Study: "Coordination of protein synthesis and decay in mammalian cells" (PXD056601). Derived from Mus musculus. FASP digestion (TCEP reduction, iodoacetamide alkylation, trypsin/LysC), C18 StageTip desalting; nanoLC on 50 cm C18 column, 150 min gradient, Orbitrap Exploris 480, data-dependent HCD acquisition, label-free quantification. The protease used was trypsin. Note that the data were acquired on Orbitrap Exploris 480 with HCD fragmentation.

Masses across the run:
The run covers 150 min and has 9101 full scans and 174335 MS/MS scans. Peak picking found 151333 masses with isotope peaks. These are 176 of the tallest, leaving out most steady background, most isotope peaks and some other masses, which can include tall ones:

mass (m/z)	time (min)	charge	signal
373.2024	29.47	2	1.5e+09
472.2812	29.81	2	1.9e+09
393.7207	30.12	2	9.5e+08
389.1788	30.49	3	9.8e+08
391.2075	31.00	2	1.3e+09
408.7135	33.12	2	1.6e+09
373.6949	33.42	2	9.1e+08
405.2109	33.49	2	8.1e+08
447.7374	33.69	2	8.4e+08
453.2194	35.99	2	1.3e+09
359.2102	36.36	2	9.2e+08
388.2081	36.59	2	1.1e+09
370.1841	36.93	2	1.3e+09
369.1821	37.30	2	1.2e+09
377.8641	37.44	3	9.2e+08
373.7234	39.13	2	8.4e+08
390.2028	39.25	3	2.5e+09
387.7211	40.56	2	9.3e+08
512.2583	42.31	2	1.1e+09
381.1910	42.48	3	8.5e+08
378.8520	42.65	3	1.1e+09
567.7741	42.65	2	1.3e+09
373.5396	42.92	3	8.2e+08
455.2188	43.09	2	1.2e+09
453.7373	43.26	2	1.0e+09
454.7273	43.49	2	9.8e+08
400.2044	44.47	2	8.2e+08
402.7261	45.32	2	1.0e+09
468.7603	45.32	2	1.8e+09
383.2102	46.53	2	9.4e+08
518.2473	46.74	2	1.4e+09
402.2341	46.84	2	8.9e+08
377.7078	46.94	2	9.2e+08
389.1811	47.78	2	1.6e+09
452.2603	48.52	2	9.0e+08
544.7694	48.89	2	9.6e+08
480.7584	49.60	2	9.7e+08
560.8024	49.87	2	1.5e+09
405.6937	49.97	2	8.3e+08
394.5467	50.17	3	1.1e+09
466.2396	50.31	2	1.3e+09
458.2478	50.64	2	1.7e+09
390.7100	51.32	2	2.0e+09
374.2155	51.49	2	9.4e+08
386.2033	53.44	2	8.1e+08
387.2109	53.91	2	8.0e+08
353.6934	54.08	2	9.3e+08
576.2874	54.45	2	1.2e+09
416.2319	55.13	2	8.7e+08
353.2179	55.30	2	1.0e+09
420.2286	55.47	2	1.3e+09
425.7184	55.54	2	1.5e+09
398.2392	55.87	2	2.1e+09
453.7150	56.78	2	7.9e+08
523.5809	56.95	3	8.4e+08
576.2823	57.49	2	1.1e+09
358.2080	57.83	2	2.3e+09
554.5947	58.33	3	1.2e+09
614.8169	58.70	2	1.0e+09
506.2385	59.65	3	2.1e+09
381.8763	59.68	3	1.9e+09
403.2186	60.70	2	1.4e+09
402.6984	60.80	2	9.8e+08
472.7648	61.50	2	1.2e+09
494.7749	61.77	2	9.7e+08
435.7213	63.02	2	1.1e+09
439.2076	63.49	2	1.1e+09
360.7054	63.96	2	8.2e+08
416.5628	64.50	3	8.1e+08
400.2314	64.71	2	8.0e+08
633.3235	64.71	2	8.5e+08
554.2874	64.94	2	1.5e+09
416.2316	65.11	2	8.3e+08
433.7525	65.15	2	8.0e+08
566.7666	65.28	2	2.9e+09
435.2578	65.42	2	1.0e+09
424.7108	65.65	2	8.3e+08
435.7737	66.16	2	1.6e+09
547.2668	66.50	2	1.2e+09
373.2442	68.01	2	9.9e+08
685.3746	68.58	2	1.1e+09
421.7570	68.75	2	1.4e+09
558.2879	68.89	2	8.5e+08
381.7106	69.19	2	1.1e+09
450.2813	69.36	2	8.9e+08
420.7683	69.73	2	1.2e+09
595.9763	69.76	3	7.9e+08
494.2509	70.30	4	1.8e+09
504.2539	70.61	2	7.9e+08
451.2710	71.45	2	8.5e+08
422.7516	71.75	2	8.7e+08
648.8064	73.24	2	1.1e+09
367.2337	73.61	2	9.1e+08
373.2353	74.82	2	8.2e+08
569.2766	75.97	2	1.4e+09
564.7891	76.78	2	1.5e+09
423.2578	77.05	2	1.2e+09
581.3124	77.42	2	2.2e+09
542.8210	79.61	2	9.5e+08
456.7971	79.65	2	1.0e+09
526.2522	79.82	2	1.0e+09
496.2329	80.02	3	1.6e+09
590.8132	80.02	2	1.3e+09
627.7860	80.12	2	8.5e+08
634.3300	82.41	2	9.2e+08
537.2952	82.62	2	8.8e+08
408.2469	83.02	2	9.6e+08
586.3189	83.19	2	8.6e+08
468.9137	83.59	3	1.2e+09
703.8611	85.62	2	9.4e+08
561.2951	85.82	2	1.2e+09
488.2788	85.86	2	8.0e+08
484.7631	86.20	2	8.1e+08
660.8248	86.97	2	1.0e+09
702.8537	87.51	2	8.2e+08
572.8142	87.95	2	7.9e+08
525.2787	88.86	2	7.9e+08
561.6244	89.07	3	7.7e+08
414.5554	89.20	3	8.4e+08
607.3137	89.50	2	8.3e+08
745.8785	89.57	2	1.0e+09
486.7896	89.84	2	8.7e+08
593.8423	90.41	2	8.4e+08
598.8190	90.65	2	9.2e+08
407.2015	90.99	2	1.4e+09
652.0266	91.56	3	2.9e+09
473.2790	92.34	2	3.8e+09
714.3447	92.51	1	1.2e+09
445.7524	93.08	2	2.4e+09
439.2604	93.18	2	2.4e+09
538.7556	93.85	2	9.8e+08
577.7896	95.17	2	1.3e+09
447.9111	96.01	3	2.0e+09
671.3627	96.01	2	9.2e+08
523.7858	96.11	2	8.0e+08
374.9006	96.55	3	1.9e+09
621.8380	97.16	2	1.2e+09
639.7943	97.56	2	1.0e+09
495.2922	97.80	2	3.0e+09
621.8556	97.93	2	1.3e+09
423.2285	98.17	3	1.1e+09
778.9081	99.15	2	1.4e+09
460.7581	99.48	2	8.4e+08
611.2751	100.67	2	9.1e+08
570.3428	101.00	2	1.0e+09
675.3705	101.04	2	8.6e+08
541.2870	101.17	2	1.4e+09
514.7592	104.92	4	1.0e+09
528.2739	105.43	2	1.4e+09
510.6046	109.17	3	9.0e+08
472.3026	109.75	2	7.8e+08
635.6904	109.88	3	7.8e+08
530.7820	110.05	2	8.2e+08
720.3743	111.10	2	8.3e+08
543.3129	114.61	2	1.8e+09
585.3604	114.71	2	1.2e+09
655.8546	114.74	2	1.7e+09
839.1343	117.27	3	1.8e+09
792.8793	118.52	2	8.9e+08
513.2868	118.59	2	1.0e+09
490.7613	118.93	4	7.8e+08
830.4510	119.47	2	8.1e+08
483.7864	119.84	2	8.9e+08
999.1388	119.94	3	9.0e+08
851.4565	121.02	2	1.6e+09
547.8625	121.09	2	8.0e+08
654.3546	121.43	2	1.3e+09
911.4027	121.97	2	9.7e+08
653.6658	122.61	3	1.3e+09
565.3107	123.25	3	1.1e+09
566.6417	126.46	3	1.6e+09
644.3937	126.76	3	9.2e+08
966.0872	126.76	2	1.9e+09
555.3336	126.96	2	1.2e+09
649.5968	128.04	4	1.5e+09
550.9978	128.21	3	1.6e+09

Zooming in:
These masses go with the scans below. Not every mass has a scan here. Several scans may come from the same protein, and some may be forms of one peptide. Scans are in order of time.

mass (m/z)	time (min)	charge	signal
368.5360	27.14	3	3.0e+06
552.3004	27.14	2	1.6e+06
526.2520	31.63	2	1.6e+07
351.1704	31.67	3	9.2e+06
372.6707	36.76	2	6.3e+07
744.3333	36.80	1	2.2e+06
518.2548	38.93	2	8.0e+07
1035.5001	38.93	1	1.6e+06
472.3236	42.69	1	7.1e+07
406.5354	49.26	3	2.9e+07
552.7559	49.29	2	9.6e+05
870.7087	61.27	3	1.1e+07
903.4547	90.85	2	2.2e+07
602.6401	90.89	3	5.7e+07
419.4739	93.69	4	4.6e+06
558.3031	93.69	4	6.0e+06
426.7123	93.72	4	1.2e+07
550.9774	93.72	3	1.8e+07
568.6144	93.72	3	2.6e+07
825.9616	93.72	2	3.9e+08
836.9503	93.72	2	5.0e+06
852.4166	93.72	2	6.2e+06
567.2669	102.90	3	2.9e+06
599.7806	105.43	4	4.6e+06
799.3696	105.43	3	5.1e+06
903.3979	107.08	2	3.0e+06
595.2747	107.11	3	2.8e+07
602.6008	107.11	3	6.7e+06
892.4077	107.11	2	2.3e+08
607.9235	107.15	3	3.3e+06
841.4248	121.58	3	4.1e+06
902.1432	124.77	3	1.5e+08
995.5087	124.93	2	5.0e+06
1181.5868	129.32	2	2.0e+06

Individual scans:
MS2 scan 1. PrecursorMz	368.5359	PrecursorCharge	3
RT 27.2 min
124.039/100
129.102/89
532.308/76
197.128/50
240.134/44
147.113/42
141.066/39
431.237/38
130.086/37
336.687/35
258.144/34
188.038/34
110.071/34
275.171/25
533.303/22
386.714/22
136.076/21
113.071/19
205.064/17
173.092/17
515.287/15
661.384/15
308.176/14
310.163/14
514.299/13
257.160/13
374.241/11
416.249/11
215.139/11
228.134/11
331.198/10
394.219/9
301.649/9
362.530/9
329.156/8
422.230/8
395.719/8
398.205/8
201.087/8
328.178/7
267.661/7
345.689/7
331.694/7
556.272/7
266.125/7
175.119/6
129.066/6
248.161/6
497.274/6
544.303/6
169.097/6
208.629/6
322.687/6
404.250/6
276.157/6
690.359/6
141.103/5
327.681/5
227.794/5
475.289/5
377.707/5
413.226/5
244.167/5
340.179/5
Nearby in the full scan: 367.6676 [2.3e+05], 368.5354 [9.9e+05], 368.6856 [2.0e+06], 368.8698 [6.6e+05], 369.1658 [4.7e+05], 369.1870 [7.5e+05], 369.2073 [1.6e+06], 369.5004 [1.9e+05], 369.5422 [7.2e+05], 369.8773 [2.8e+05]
Peak assignments:
mz,ion
147.113,y1
276.157,y2
404.250,y3
661.384,y5
331.198,y5^2
395.719,y6^2
431.237,y7^2
129.102,y1-H2O
130.086,y1-NH3
258.144,y2-H2O
515.287,y4-H2O
322.687,y5-NH3^2
386.714,y6-H2O^2
422.230,y7-H2O^2
215.139,a2
362.530,parent-H2O^3
Ranking:
1) ELAEKEKEK [99%]

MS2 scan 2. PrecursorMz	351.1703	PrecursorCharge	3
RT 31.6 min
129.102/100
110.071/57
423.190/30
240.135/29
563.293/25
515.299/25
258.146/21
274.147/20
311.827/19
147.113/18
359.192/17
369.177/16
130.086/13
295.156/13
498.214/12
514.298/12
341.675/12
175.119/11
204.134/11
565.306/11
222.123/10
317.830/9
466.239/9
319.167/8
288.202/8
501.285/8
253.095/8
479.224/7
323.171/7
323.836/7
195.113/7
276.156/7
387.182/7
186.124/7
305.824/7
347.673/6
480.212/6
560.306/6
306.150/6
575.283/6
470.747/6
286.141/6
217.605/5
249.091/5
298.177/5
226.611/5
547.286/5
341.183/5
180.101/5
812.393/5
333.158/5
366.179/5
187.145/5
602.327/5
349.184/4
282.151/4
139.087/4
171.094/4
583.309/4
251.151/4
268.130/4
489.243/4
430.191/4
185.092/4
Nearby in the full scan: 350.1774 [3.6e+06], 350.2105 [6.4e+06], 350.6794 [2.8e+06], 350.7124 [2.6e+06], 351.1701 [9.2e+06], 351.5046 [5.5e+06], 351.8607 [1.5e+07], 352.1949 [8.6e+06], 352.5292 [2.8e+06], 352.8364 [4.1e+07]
Peak assignments:
mz,ion
147.113,y1
276.156,y2
423.190,y3
333.158,y5^2
258.146,b2
387.182,b3
129.102,y1-H2O
130.086,y1-NH3
240.135,b2-H2O
369.177,b3-H2O
185.092,b3-H2O^2
498.214,b4-H2O
306.150,b5-H2O^2
359.192,a3
Ranking:
1) EKEELM[Oxidation]EK [98%]

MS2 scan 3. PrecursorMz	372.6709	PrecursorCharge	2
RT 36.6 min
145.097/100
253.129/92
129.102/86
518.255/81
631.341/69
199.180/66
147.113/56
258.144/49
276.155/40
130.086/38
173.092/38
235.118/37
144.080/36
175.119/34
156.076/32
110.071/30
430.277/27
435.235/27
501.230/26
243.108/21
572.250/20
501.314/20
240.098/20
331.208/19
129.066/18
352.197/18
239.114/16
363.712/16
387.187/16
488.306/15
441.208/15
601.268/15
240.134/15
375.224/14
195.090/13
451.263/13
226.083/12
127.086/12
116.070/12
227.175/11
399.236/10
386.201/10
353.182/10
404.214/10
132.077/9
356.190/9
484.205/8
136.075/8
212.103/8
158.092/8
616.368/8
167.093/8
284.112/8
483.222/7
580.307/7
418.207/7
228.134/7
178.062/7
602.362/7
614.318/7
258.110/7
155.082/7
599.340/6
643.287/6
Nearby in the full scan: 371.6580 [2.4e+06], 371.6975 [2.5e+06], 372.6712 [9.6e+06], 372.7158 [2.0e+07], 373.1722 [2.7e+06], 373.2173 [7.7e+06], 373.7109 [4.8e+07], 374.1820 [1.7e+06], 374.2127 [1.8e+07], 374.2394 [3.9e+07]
Peak assignments:
mz,ion
156.076,y1
253.129,y2
441.208,y4
572.250,y5
643.287,y6
173.092,b2
235.118,y2-H2O
212.103,y4-H2O^2
155.082,b2-H2O
145.097,a2
110.071,imm(H)
Ranking:
1) TAMSTPH [98%]

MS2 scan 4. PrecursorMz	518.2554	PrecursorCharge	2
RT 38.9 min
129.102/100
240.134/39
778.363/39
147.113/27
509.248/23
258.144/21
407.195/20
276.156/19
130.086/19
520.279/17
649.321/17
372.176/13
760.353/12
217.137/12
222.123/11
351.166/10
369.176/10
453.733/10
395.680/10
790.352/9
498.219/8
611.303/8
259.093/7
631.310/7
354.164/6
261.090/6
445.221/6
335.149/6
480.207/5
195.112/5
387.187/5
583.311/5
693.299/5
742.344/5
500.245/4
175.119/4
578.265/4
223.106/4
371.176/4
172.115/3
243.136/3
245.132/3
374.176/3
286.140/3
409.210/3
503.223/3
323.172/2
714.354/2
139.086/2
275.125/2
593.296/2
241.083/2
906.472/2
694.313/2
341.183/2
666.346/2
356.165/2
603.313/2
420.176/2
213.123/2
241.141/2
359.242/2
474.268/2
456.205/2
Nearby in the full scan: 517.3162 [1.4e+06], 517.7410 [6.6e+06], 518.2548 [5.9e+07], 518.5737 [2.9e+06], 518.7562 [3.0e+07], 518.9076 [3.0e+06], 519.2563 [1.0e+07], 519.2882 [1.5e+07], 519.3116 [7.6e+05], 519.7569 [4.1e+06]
Compared with scan 2, the neutral mass is about 15.99 Da lighter. The peaks in common include that scan's b2, b3, y1 and y2. Shifted by that mass: that scan's y3 to 407.195.
Peak assignments:
mz,ion
147.113,y1
276.156,y2
407.195,y3
520.279,y4
649.321,y5
778.363,y6
453.733,y7^2
258.144,b2
387.187,b3
760.353,b6
129.102,y1-H2O
130.086,y1-NH3
631.310,y5-H2O
445.221,y7-NH3^2
240.134,b2-H2O
369.176,b3-H2O
498.219,b4-H2O
611.303,b5-H2O
742.344,b6-H2O
509.248,parent-H2O^2
217.137,int(LM-CO)
241.083,int(EE-H2O)
243.136,int(EL)
245.132,int(LM)
259.093,int(EE)
261.090,int(ME)
354.164,int(EEL-H2O)
356.165,int(ELM-H2O)
372.176,int(EEL)
374.176,int(ELM)
Ranking:
1) EKEELMEK [99%]

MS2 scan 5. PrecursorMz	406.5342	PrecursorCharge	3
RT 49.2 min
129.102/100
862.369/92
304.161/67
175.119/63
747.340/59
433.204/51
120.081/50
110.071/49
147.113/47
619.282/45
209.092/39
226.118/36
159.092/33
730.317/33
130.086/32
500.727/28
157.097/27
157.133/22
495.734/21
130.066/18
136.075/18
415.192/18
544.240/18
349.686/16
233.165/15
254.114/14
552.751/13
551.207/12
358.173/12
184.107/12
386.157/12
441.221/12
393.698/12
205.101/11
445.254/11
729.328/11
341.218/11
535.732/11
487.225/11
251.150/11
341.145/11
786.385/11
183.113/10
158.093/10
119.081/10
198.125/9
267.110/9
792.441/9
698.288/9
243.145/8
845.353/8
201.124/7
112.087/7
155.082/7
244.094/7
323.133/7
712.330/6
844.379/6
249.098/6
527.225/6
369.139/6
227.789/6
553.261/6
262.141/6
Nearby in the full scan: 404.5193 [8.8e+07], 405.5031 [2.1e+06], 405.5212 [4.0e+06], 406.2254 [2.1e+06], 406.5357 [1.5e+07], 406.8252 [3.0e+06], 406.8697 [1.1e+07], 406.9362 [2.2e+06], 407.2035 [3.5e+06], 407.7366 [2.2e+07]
Peak assignments:
mz,ion
175.119,y1
304.161,y2
433.204,y3
619.282,y4
747.340,y5
862.369,y6
495.734,y7^2
552.751,y8^2
158.093,y1-NH3
415.192,y3-H2O
729.328,y5-H2O
730.317,y5-NH3
487.225,y7-NH3^2
544.240,y8-NH3^2
243.145,int(NK)
244.094,int(DQ)
358.173,int(NKD)
112.087,imm(R-NH3)
159.092,imm(W)
Ranking:
1) LNKDQWEER [99%]

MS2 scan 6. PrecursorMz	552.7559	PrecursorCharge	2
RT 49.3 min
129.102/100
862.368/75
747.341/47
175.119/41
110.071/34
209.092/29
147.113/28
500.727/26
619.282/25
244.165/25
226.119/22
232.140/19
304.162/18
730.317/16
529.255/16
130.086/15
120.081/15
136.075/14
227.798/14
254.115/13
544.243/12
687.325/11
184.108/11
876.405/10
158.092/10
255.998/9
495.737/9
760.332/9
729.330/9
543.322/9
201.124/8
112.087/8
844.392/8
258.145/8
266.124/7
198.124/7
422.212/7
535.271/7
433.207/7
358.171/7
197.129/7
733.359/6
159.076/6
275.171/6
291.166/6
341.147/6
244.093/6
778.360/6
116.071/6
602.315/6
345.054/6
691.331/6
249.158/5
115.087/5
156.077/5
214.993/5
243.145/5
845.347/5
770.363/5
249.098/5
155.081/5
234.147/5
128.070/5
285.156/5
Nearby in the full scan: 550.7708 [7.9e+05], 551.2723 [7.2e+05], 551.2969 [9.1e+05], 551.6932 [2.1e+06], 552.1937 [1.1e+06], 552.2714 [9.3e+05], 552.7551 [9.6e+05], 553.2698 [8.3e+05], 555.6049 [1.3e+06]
Against scan 5, this peptide measures about 113.08 Da lighter. Recurring here: that scan's y1, y2, y3, y4, y5, y6 and y7^2.
Peak assignments:
mz,ion
175.119,y1
304.162,y2
433.207,y3
619.282,y4
747.341,y5
862.368,y6
495.737,y7^2
243.145,b2
358.171,b3
158.092,y1-NH3
729.330,y5-H2O
730.317,y5-NH3
845.347,y6-NH3
226.119,b2-NH3
341.147,b3-NH3
544.243,parent-NH3^2
112.087,imm(R-NH3)
Ranking:
1) NKDQWEER [99%]

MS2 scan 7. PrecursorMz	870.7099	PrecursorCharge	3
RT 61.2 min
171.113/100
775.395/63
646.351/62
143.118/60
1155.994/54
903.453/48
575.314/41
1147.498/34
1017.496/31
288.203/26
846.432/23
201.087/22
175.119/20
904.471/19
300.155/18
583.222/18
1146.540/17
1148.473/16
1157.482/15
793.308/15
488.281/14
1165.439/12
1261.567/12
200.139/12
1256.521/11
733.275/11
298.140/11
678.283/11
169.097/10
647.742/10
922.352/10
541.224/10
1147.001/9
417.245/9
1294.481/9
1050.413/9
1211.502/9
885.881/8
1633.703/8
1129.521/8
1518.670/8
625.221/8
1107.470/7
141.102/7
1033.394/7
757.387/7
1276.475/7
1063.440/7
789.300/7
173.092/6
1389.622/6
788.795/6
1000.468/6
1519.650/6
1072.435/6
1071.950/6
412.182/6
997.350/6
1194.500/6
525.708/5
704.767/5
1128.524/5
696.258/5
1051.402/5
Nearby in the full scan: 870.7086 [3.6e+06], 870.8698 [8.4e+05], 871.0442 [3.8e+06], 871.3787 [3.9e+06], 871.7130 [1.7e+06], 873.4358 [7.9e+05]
Peak assignments:
mz,ion
175.119,y1
288.203,y2
417.245,y3
488.281,y4
575.314,y5
646.351,y6
775.395,y7
846.432,y8
903.453,y9
1017.496,y10
1146.540,y11
1261.567,y12
1389.622,y13
1518.670,y14
1633.703,y15
885.881,y16^2
1071.950,y19^2
1107.470,y20^2
1155.994,y21^2
171.113,b2
300.155,b3
757.387,y7-H2O
1000.468,y10-NH3
1128.524,y11-H2O
1129.521,y11-NH3
1063.440,y19-NH3^2
1211.502,y22-H2O^2
143.118,a2
141.102,int(PA-CO)
169.097,int(PA)
173.092,int(AE-CO)
201.087,int(AE)
298.140,int(AEP)
412.182,int(PAEN)
541.224,int(PAENE)
678.283,int(PAENEH)
Ranking:
1) VAEPAENEHDEQDENGAEASAELR [99%]

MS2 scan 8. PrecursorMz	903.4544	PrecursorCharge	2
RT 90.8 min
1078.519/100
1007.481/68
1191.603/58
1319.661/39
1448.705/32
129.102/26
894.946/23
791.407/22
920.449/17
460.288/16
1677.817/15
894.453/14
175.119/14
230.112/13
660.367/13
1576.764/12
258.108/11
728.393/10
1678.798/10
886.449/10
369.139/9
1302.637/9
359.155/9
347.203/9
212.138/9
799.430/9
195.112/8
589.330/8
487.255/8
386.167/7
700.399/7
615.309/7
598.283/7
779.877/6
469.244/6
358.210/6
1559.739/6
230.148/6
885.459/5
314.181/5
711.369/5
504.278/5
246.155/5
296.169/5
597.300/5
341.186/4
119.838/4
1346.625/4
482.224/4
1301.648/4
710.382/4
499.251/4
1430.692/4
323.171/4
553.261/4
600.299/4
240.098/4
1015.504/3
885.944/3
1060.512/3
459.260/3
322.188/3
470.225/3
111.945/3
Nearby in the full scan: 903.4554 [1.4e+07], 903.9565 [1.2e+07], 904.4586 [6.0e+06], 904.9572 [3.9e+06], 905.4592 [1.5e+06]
Peak assignments:
mz,ion
175.119,y1
246.155,y2
347.203,y3
460.288,y4
589.330,y5
660.367,y6
791.407,y7
920.449,y8
1007.481,y9
1078.519,y10
1191.603,y11
1319.661,y12
1448.705,y13
1576.764,y14
1677.817,y15
230.148,b2
358.210,b3
487.255,b4
615.309,b5
728.393,b6
799.430,b7
1015.504,b9
1346.625,b12
1060.512,y10-H2O
1301.648,y12-H2O
1302.637,y12-NH3
1430.692,y13-H2O
1559.739,y14-NH3
779.877,y14-H2O^2
212.138,b2-H2O
341.186,b3-NH3
469.244,b4-H2O
470.225,b4-NH3
597.300,b5-H2O
598.283,b5-NH3
710.382,b6-H2O
711.369,b6-NH3
499.251,b9-H2O^2
700.399,a6
894.453,parent-H2O^2
894.946,parent-NH3^2
230.112,int(TQ)
240.098,int(QE-H2O)
258.108,int(QE)
359.155,int(TQE)
386.167,int(QEQ)
Ranking:
1) KTQEQLASEMAELTAR [99%]

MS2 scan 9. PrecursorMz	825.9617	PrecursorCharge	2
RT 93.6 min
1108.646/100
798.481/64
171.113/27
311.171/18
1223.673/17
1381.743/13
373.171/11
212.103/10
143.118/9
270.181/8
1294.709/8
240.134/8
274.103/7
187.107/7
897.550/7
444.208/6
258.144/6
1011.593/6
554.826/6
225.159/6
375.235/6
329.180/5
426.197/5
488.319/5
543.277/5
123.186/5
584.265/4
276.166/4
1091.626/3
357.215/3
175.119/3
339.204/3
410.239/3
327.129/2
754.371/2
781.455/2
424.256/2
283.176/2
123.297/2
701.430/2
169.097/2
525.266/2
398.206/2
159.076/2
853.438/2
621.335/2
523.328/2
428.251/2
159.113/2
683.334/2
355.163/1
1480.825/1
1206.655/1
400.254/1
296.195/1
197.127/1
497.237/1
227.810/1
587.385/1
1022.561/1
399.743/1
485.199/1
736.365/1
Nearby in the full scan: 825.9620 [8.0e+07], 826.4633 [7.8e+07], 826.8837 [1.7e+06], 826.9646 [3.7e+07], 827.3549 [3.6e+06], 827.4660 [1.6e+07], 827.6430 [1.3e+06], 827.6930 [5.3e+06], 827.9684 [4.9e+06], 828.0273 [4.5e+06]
Peak assignments:
mz,ion
175.119,y1
276.166,y2
375.235,y3
488.319,y4
587.385,y5
701.430,y6
798.481,y7
897.550,y8
1011.593,y9
1108.646,y10
554.826,y10^2
1223.673,y11
1294.709,y12
1381.743,y13
171.113,b2
270.181,b3
357.215,b4
428.251,b5
543.277,b6
754.371,b8
853.438,b9
781.455,y7-NH3
1091.626,y10-NH3
1206.655,y11-NH3
339.204,b4-H2O
410.239,b5-H2O
525.266,b6-H2O
736.365,b8-H2O
143.118,a2
400.254,a5
159.076,int(SA)
159.113,int(VS-CO)
169.097,int(VS-H2O)
187.107,int(VS)
197.127,int(VP)
212.103,int(PN)
240.134,int(AVS-H2O)
258.144,int(AVS)
274.103,int(SAD)
311.171,int(PNV)
327.129,int(DPN)
329.180,int(AVSA)
373.171,int(VSAD)
424.256,int(PNVI)
426.197,int(DPNV)
621.335,int(PNVPNV)
Ranking:
1) VAVSADPNVPNVIVTR [99%]

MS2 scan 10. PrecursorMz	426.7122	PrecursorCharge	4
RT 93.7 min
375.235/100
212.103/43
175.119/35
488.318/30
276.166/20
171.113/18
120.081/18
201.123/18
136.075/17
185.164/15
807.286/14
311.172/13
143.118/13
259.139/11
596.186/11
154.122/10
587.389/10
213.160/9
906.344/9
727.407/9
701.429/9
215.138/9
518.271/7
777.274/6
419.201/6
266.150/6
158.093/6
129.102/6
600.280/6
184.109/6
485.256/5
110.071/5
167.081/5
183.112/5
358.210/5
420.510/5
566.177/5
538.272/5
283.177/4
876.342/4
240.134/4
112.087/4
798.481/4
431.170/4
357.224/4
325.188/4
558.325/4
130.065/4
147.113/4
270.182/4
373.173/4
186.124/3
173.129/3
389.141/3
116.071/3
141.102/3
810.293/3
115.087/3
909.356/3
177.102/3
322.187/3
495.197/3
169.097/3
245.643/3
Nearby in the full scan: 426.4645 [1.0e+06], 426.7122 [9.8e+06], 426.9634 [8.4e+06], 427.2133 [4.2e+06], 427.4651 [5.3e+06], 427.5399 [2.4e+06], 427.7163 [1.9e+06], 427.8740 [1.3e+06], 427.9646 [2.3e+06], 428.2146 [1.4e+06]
Compared with scan 9, this peptide measures about 52.91 Da heavier. Shared peaks include scan 9's b3, y1, y2, y3, y4, y5, y6 and y7. Shifted by that mass: that scan's b6 to 596.186, b8 to 807.286, b9 to 906.344.
Peak assignments:
mz,ion
175.119,y1
276.166,y2
375.235,y3
488.318,y4
587.389,y5
701.429,y6
798.481,y7
171.113,b2
270.182,b3
596.186,b6
807.286,b8
906.344,b9
158.093,y1-NH3
259.139,y2-NH3
357.224,y3-H2O
358.210,y3-NH3
143.118,a2
173.129,int(VT-CO)
183.112,int(VT-H2O)
184.109,int(PN-CO)
185.164,int(VI-CO)
201.123,int(VT)
212.103,int(PN)
213.160,int(VI)
311.172,int(PNV)
112.087,imm(R-NH3)
Ranking:
1) VAVSADPNVPNVIVTR + an iron(III) ion in place of three protons (+52.911 Da) (site open) [90%]

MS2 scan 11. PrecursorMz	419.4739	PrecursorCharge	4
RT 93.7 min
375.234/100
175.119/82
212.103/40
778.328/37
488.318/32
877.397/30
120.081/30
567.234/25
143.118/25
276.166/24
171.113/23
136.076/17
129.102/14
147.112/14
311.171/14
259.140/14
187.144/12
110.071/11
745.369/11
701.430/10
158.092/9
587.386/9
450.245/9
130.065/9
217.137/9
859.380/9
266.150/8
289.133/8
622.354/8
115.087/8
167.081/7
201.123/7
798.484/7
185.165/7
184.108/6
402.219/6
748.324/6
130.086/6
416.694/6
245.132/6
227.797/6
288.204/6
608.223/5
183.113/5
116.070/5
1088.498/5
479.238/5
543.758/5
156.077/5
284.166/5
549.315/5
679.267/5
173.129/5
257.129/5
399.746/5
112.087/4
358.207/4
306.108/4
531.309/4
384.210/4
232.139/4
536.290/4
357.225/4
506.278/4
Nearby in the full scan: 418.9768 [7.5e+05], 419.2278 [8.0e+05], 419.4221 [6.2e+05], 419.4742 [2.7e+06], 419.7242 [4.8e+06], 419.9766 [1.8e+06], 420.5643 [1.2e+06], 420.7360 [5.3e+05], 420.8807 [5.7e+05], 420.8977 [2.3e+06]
Against scan 9, the neutral mass is about 23.96 Da heavier. The peaks in common include scan 9's b2, y1, y2, y3, y4, y5, y6 and y7. Shifted by that mass: that scan's b6 to 567.234, b8 to 778.328, b9 to 877.397.
Peak assignments:
mz,ion
175.119,y1
276.166,y2
375.234,y3
488.318,y4
587.386,y5
701.430,y6
798.484,y7
399.746,y7^2
171.113,b2
567.234,b6
778.328,b8
877.397,b9
1088.498,b11
158.092,y1-NH3
259.140,y2-NH3
357.225,y3-H2O
358.207,y3-NH3
859.380,b9-H2O
143.118,a2
173.129,int(VT-CO)
183.113,int(VT-H2O)
184.108,int(PN-CO)
201.123,int(VT)
212.103,int(PN)
311.171,int(PNV)
112.087,imm(R-NH3)
Ranking:
1) VAVSADPNVPNVIVTR plus an aluminium ion in place of three protons (+23.958 Da), site not determined [90%]

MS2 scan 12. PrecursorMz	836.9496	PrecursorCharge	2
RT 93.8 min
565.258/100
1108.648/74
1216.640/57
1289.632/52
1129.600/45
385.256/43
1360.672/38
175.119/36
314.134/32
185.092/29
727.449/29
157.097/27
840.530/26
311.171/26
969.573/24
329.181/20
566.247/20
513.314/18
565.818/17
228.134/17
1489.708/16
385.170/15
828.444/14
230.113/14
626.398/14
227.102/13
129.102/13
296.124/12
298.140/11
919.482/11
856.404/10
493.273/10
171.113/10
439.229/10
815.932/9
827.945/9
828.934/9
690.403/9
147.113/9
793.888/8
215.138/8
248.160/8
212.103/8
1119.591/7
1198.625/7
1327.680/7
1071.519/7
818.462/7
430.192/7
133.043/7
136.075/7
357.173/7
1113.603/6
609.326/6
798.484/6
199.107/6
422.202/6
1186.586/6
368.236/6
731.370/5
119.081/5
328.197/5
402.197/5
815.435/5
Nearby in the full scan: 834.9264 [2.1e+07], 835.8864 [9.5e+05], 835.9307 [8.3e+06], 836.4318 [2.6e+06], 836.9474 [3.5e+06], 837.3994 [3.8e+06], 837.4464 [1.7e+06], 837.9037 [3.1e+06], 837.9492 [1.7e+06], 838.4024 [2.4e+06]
Peak assignments: -
Ranking: not identified

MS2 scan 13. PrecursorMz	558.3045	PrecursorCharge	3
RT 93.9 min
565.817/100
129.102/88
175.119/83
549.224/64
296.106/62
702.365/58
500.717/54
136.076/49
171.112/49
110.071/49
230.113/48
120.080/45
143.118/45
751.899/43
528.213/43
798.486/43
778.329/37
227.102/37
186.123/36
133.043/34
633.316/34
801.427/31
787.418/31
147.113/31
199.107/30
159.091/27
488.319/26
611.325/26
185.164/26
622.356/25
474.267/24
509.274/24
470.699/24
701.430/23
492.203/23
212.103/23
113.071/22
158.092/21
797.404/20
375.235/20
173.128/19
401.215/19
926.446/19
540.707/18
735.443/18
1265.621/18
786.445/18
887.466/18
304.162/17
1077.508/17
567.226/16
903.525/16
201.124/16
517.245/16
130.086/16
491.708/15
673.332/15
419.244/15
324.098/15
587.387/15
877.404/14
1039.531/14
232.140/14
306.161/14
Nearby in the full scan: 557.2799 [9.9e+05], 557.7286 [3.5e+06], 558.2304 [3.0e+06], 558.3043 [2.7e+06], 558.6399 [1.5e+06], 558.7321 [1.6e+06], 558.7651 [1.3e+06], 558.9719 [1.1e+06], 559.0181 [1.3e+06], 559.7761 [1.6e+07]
Relative to scan 9, the neutral mass is about 21.98 Da heavier. The peaks in common include scan 9's b2, y1, y3, y4, y5, y6 and y7.
Peak assignments:
mz,ion
175.119,y1
375.235,y3
488.319,y4
587.387,y5
701.430,y6
798.486,y7
702.365,y13^2
751.899,y14^2
787.418,y15^2
171.112,b2
158.092,y1-NH3
143.118,a2
Ranking:
1) VAVSADPNVPNVIVTR plus a sodium ion in place of a proton (+21.982 Da), site not determined [90%]

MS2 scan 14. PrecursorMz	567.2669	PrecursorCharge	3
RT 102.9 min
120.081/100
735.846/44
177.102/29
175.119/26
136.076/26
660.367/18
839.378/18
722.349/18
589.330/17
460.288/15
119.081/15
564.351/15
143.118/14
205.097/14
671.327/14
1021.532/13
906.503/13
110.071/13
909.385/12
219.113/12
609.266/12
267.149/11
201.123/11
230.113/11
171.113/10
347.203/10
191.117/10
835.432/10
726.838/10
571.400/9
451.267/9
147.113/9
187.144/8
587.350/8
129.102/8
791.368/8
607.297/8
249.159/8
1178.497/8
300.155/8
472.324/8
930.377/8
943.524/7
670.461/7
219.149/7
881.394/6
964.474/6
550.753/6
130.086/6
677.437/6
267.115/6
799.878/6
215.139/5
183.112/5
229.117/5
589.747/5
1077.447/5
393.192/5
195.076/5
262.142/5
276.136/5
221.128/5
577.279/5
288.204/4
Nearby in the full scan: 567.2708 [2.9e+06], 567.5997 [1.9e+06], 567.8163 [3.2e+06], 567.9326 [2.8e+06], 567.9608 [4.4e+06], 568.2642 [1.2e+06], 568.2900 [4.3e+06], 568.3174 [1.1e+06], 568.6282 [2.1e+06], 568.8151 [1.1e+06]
Relative to scan 8, this peptide measures about 106.12 Da lighter. Shared peaks include scan 8's y1, y3, y4, y5 and y6. Shifted by that mass: that scan's b9 to 909.385 (b8 here).
Peak assignments:
mz,ion
175.119,y1
347.203,y3
460.288,y4
589.330,y5
660.367,y6
550.753,y10^2
607.297,y11^2
735.846,y13^2
799.878,y14^2
230.113,b2
909.385,b8
726.838,y13-H2O^2
791.368,y14-NH3^2
881.394,a8
Ranking:
1) TQEQLASEMAELTAR + a sodium ion in place of a proton (+21.982 Da) (site open) [90%]

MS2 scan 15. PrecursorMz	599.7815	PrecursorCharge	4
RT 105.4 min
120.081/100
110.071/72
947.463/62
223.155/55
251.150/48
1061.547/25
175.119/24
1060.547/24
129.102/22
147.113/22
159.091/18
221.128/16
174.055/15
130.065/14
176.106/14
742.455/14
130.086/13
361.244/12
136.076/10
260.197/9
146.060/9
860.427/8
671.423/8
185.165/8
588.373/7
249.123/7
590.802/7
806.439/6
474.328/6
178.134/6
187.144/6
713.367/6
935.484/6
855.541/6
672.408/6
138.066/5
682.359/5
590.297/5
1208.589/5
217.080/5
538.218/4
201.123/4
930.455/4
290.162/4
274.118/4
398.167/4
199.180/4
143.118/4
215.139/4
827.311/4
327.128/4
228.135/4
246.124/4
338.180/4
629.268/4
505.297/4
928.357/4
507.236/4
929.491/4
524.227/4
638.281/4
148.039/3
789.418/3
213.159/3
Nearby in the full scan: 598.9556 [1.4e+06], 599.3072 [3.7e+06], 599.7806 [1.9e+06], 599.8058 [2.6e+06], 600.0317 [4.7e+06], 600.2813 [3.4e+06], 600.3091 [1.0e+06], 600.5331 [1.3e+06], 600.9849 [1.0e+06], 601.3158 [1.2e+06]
Peak assignments:
mz,ion
147.113,y1
260.197,y2
361.244,y3
474.328,y4
588.373,y5
806.439,y6
935.484,y7
1208.589,y9
249.123,b2
538.218,b9^2
638.281,b11^2
129.102,y1-H2O
130.086,y1-NH3
789.418,y6-NH3
629.268,b11-H2O^2
221.128,a2
338.180,int(HLS)
110.071,imm(H)
120.081,imm(F)
159.091,imm(W)
Ranking:
1) FTDDDKTDHLSWEW[Dioxidation]NLTIK [90%]

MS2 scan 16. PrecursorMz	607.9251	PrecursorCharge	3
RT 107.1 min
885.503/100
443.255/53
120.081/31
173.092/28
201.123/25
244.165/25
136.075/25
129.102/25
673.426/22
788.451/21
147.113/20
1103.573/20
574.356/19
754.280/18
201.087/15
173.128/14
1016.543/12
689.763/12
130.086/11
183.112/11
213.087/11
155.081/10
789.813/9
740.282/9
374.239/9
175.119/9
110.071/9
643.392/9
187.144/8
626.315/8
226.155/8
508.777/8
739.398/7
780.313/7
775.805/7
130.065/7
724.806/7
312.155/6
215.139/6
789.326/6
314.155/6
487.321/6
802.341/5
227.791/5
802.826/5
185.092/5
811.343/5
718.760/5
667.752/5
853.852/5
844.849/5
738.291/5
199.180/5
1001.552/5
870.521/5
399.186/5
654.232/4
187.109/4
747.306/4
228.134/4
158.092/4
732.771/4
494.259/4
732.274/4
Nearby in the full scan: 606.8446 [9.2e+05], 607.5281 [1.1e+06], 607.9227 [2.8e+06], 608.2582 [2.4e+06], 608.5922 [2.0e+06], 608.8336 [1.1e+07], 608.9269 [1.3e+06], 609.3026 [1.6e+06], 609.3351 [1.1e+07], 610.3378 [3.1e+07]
Peak assignments:
mz,ion
147.113,y1
244.165,y2
811.343,y13^2
201.087,b2
129.102,y1-H2O
130.086,y1-NH3
226.155,y2-H2O
802.341,y13-H2O^2
802.826,y13-NH3^2
173.092,a2
120.081,imm(F)
136.075,imm(Y)
Ranking:
1) AEEYEFLTPMEEAPK, carrying a potassium ion in place of a proton (+37.956 Da) at an undetermined site [40%]

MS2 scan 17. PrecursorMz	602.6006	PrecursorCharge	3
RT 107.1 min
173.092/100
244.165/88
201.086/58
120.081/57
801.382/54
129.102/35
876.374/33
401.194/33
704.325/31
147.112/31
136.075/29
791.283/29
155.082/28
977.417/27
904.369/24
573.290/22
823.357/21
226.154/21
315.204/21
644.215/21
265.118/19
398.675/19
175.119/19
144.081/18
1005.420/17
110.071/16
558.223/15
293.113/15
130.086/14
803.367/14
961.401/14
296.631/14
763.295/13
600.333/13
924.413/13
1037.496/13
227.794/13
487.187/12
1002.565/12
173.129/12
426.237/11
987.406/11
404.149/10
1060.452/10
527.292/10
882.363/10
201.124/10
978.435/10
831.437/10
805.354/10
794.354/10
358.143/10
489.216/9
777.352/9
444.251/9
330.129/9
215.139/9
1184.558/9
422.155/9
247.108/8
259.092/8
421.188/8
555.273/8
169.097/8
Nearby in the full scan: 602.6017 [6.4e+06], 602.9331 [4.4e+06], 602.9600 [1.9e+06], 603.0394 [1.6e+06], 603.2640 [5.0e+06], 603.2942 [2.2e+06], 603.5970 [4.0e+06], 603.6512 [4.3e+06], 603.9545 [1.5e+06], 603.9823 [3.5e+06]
Peak assignments:
mz,ion
147.112,y1
244.165,y2
315.204,y3
444.251,y4
573.290,y5
704.325,y6
801.382,y7
401.194,y7^2
803.367,y13^2
201.086,b2
330.129,b3
644.215,b5
791.283,b6
904.369,b7
1005.420,b8
129.102,y1-H2O
130.086,y1-NH3
226.154,y2-H2O
426.237,y4-H2O
555.273,y5-H2O
794.354,y13-H2O^2
987.406,b8-H2O
173.092,a2
763.295,a6
876.374,a7
977.417,a8
169.097,int(AP)
215.139,int(LT)
259.092,int(EE)
265.118,int(EY-CO)
293.113,int(EY)
358.143,int(PME)
422.155,int(EEY)
487.187,int(PMEE)
558.223,int(PMEEA)
120.081,imm(F)
136.075,imm(Y)
Ranking:
1) AEEYEFLTPMEEAPK + a sodium ion in place of a proton (+21.982 Da) (site open) [90%]

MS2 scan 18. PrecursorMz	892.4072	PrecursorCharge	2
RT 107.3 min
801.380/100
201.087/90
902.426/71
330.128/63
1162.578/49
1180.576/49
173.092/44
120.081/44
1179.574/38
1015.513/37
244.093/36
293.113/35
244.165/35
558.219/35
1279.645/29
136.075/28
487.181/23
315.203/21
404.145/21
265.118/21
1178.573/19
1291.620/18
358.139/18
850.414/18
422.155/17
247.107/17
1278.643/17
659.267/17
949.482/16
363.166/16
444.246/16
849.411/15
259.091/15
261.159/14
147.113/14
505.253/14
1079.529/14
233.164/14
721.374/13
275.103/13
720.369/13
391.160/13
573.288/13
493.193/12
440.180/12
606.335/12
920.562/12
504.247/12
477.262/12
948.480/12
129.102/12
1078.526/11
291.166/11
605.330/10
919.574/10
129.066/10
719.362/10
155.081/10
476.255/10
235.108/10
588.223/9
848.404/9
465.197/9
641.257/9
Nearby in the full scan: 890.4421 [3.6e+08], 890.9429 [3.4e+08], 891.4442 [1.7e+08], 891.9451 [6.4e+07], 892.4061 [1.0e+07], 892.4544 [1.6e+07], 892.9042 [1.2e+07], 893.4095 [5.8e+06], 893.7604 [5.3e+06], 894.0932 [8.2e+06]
Compared with scan 17, this peptide measures about 21.98 Da lighter. Recurring here: that scan's b2, b3, y1, y2, y3, y4, y5 and y7.
Peak assignments:
mz,ion
147.113,y1
244.165,y2
315.203,y3
444.246,y4
573.288,y5
801.380,y7
902.426,y8
1015.513,y9
1162.578,y10
1291.620,y11
201.087,b2
330.128,b3
493.193,b4
129.102,y1-H2O
173.092,a2
465.197,a4
233.164,int(FL-CO)
259.091,int(EE)
261.159,int(FL)
265.118,int(EY-CO)
275.103,int(EY-H2O)
293.113,int(EY)
404.145,int(EEY-H2O)
422.155,int(EEY)
440.180,int(YEF)
487.181,int(PMEE)
558.219,int(PMEEA)
120.081,imm(F)
136.075,imm(Y)
Ranking:
1) AEEYEFLTPMEEAPK [99%]

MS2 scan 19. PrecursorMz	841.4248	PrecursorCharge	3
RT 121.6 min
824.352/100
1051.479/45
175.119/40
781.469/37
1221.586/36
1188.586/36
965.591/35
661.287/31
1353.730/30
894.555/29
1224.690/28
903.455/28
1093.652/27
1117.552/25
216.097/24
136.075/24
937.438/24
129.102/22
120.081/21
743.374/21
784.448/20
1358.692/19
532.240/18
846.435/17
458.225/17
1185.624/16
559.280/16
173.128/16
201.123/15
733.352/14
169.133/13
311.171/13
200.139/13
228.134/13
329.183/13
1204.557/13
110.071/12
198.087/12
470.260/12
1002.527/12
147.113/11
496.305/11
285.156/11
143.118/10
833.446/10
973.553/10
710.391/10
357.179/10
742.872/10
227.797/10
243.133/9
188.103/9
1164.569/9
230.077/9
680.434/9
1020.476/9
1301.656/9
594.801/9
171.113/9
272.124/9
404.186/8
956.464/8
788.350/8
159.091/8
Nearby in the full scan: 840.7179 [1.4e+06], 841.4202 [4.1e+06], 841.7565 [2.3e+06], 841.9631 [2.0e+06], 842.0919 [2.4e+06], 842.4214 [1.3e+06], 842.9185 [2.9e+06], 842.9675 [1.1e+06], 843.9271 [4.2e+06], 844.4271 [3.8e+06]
Peak assignments:
mz,ion
175.119,y1
404.186,y3
661.287,y5
824.352,y6
937.438,y7
1051.479,y8
1164.569,y9
1221.586,y10
733.352,b6
846.435,b7
903.455,b8
1002.527,b9
1117.552,b10
559.280,b10^2
1188.586,b11
594.801,b11^2
1358.692,b13
1204.557,y10-NH3
143.118,int(LG-CO)
171.113,int(LG)
200.139,int(LN-CO)
228.134,int(LN)
230.077,int(ND)
243.133,int(EL)
272.124,int(GVD)
285.156,int(GLN)
357.179,int(DALG)
136.075,imm(Y)
159.091,imm(W)
Ranking:
1) KGSELW[Dioxidation]LGVDALGLNIYEQNDR [85%]

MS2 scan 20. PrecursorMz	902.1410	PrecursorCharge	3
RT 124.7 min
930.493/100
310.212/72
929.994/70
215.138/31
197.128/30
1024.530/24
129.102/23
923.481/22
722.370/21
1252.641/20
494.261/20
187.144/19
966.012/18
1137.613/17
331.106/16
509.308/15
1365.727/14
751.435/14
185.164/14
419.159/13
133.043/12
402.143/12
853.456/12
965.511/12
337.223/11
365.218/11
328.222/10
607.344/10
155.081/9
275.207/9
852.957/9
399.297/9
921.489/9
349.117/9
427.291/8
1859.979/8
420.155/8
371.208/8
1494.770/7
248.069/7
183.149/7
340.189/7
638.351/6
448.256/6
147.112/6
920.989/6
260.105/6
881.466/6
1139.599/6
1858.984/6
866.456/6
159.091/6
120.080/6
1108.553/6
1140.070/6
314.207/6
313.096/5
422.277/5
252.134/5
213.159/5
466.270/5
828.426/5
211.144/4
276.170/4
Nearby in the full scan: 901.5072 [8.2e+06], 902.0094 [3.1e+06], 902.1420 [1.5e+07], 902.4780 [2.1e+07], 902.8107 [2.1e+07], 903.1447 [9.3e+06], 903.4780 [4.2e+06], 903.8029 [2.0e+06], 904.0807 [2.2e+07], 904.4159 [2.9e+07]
Peak assignments:
mz,ion
147.112,y1
275.207,y2
422.277,y3
509.308,y4
638.351,y5
751.435,y6
866.456,y7
923.481,y8
1024.530,y9
1137.613,y10
1252.641,y11
1365.727,y12
1494.770,y13
852.957,y15^2
881.466,y16^2
1858.984,y17
929.994,y17^2
965.511,y18^2
215.138,b2
328.222,b3
427.291,b4
129.102,y1-H2O
920.989,y17-H2O^2
197.128,b2-H2O
310.212,b3-H2O
828.426,b8-H2O
187.144,a2
399.297,a4
155.081,int(PG)
183.149,int(PL-CO)
185.164,int(LV-CO)
211.144,int(PL)
213.159,int(LV)
248.069,int(C[Carbamidomethyl]S)
252.134,int(PGP)
260.105,int(VC[Carbamidomethyl])
276.170,int(FK)
314.207,int(TLV)
331.106,int(C[Carbamidomethyl]ST-H2O)
340.189,int(PLE)
349.117,int(C[Carbamidomethyl]ST)
365.218,int(PGPL)
420.155,int(C[Carbamidomethyl]STA)
494.261,int(PGPLE)
607.344,int(PGPLEL)
120.080,imm(F)
133.043,imm(C(cam))
853.456,y15^2 M+1
921.489,y17-H2O^2 M+1
930.493,y17^2 M+1
966.012,y18^2 M+1
1859.979,y17 M+1
Ranking:
1) LTLVC[Carbamidomethyl]STAPGPLELDLTGDLESFKK [99%]

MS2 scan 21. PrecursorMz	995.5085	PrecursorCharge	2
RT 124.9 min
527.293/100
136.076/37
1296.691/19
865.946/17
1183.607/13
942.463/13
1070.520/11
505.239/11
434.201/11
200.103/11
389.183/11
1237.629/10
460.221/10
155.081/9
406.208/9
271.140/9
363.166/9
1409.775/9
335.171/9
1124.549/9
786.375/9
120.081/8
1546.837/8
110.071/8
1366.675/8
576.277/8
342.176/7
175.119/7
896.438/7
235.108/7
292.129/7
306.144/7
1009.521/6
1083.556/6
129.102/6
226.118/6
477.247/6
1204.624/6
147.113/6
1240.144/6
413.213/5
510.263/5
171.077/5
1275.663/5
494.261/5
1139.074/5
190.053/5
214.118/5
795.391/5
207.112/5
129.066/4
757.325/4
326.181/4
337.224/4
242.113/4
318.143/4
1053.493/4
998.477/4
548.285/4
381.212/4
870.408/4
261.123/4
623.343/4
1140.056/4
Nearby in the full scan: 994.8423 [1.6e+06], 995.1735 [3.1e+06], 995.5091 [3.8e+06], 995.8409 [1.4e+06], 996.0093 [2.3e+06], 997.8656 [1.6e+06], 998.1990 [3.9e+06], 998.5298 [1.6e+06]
Peak assignments:
mz,ion
147.113,y1
381.212,y3
623.343,y5
795.391,y7
896.438,y8
1009.521,y9
1124.549,y10
1237.629,y11
1366.675,y12
865.946,y16^2
129.102,y1-H2O
171.077,b2-H2O
242.113,b3-H2O
120.081,imm(F)
Ranking:
1) STAPGPLELDLTGDLESFK [99%]

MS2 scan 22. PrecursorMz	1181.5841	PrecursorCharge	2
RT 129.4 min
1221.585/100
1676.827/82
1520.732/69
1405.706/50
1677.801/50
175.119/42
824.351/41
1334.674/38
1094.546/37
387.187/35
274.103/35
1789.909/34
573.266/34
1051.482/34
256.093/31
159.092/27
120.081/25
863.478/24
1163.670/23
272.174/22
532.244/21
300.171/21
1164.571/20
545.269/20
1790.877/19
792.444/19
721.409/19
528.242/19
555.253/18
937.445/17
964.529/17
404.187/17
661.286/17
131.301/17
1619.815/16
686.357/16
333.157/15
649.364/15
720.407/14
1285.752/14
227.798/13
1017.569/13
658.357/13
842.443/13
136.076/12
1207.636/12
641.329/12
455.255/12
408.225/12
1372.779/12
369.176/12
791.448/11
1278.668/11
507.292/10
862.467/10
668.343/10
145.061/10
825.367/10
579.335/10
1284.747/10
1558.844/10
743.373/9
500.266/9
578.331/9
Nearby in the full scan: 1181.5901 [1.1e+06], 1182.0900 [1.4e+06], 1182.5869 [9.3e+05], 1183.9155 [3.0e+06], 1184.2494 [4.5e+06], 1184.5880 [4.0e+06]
Against scan 19, the neutral mass is about 160.10 Da lighter. The peaks in common include scan 19's y1, y3, y5, y6, y7, y8, y9 and y10. Shifted by that mass: scan 19's b6 to 573.266 (b5 here), b8 to 743.373 (b7 here), b9 to 842.443 (b8 here).
Peak assignments:
mz,ion
175.119,y1
404.187,y3
532.244,y4
661.286,y5
824.351,y6
937.445,y7
1051.482,y8
1164.571,y9
1221.585,y10
1334.674,y11
1405.706,y12
1520.732,y13
1619.815,y14
1676.827,y15
1789.909,y16
145.061,b2
274.103,b3
387.187,b4
573.266,b5
686.357,b6
743.373,b7
842.443,b8
256.093,b3-H2O
369.176,b4-H2O
555.253,b5-H2O
668.343,b6-H2O
545.269,a5
658.357,a6
272.174,int(LW-CO)
300.171,int(LW)
136.076,imm(Y)
159.092,imm(W)
Ranking:
1) GSELWLGVDALGLNIYEQNDR [99%]

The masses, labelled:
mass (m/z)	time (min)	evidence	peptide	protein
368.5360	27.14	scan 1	ELAEKEKEK	Msn
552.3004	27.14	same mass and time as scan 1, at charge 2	ELAEKEKEK	Msn
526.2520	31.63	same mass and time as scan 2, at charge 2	EKEELM[Oxidation]EK	Msn
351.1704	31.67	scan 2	EKEELM[Oxidation]EK	Msn
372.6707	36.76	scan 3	TAMSTPH	Msn
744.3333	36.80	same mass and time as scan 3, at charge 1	TAMSTPH	Msn
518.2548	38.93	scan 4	EKEELMEK	Msn
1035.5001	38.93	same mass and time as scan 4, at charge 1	EKEELMEK	Msn
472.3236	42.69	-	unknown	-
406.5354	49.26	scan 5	LNKDQWEER	Msn
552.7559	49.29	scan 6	NKDQWEER	Msn
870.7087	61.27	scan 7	VAEPAENEHDEQDENGAEASAELR	Msn
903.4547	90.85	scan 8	KTQEQLASEMAELTAR	Msn
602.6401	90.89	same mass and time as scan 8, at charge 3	KTQEQLASEMAELTAR	Msn
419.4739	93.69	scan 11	VAVSADPNVPNVIVTR and an aluminium ion in place of three protons (+23.958 Da), position not fixed by the fragments	Arhgdia
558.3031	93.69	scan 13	VAVSADPNVPNVIVTR plus a sodium ion in place of a proton (+21.982 Da), site not determined	Arhgdia
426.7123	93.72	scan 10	VAVSADPNVPNVIVTR with an iron(III) ion in place of three protons (+52.911 Da); the site is not settled	Arhgdia
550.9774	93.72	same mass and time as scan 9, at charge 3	VAVSADPNVPNVIVTR	Arhgdia
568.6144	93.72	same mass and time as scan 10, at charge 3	VAVSADPNVPNVIVTR with an iron(III) ion in place of three protons (+52.911 Da) (unlocalised)	Arhgdia
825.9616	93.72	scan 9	VAVSADPNVPNVIVTR	Arhgdia
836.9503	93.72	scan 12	unknown	-
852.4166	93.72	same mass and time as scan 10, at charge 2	VAVSADPNVPNVIVTR and an iron(III) ion in place of three protons (+52.911 Da), position not fixed by the fragments	Arhgdia
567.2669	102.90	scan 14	TQEQLASEMAELTAR with a sodium ion in place of a proton (+21.982 Da); the site is not settled	Msn
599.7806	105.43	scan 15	FTDDDKTDHLSWEW[Dioxidation]NLTIK	Arhgdia
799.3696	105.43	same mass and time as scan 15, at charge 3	FTDDDKTDHLSWEW[Dioxidation]NLTIK	Arhgdia
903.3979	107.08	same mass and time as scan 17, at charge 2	AEEYEFLTPMEEAPK with a sodium ion in place of a proton (+21.982 Da) (unlocalised)	Arhgdia
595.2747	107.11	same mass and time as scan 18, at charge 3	AEEYEFLTPMEEAPK	Arhgdia
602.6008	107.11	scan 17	AEEYEFLTPMEEAPK with a sodium ion in place of a proton (+21.982 Da); the site is not settled	Arhgdia
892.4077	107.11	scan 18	AEEYEFLTPMEEAPK	Arhgdia
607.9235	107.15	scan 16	AEEYEFLTPMEEAPK with a potassium ion in place of a proton (+37.956 Da) (unlocalised) (only a guess)	Arhgdia, if the peptide is right
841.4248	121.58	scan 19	KGSELW[Dioxidation]LGVDALGLNIYEQNDR	Msn
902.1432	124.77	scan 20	LTLVC[Carbamidomethyl]STAPGPLELDLTGDLESFKK	Arhgdia
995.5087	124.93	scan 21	STAPGPLELDLTGDLESFK	Arhgdia
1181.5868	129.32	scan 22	GSELWLGVDALGLNIYEQNDR	Msn

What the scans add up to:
- Scans 1, 2, 3, 4, 5, 6, 7, 8, 14, 19 and 22: 10 peptides of Moesin (Msn, P26041). These scans cover residues 163-171, 212-233, 331-339, 343-350, 412-427 and 465-495 of its 577 residues.
- Scans 9, 10, 11, 13, 15, 17, 18, 20 and 21: 5 peptides of Rho GDP-dissociation inhibitor 1 (Arhgdia, Q99PT1). These scans cover residues 59-99, 153-167 and 181-199 of its 204 residues. Scan 16 may belong here too.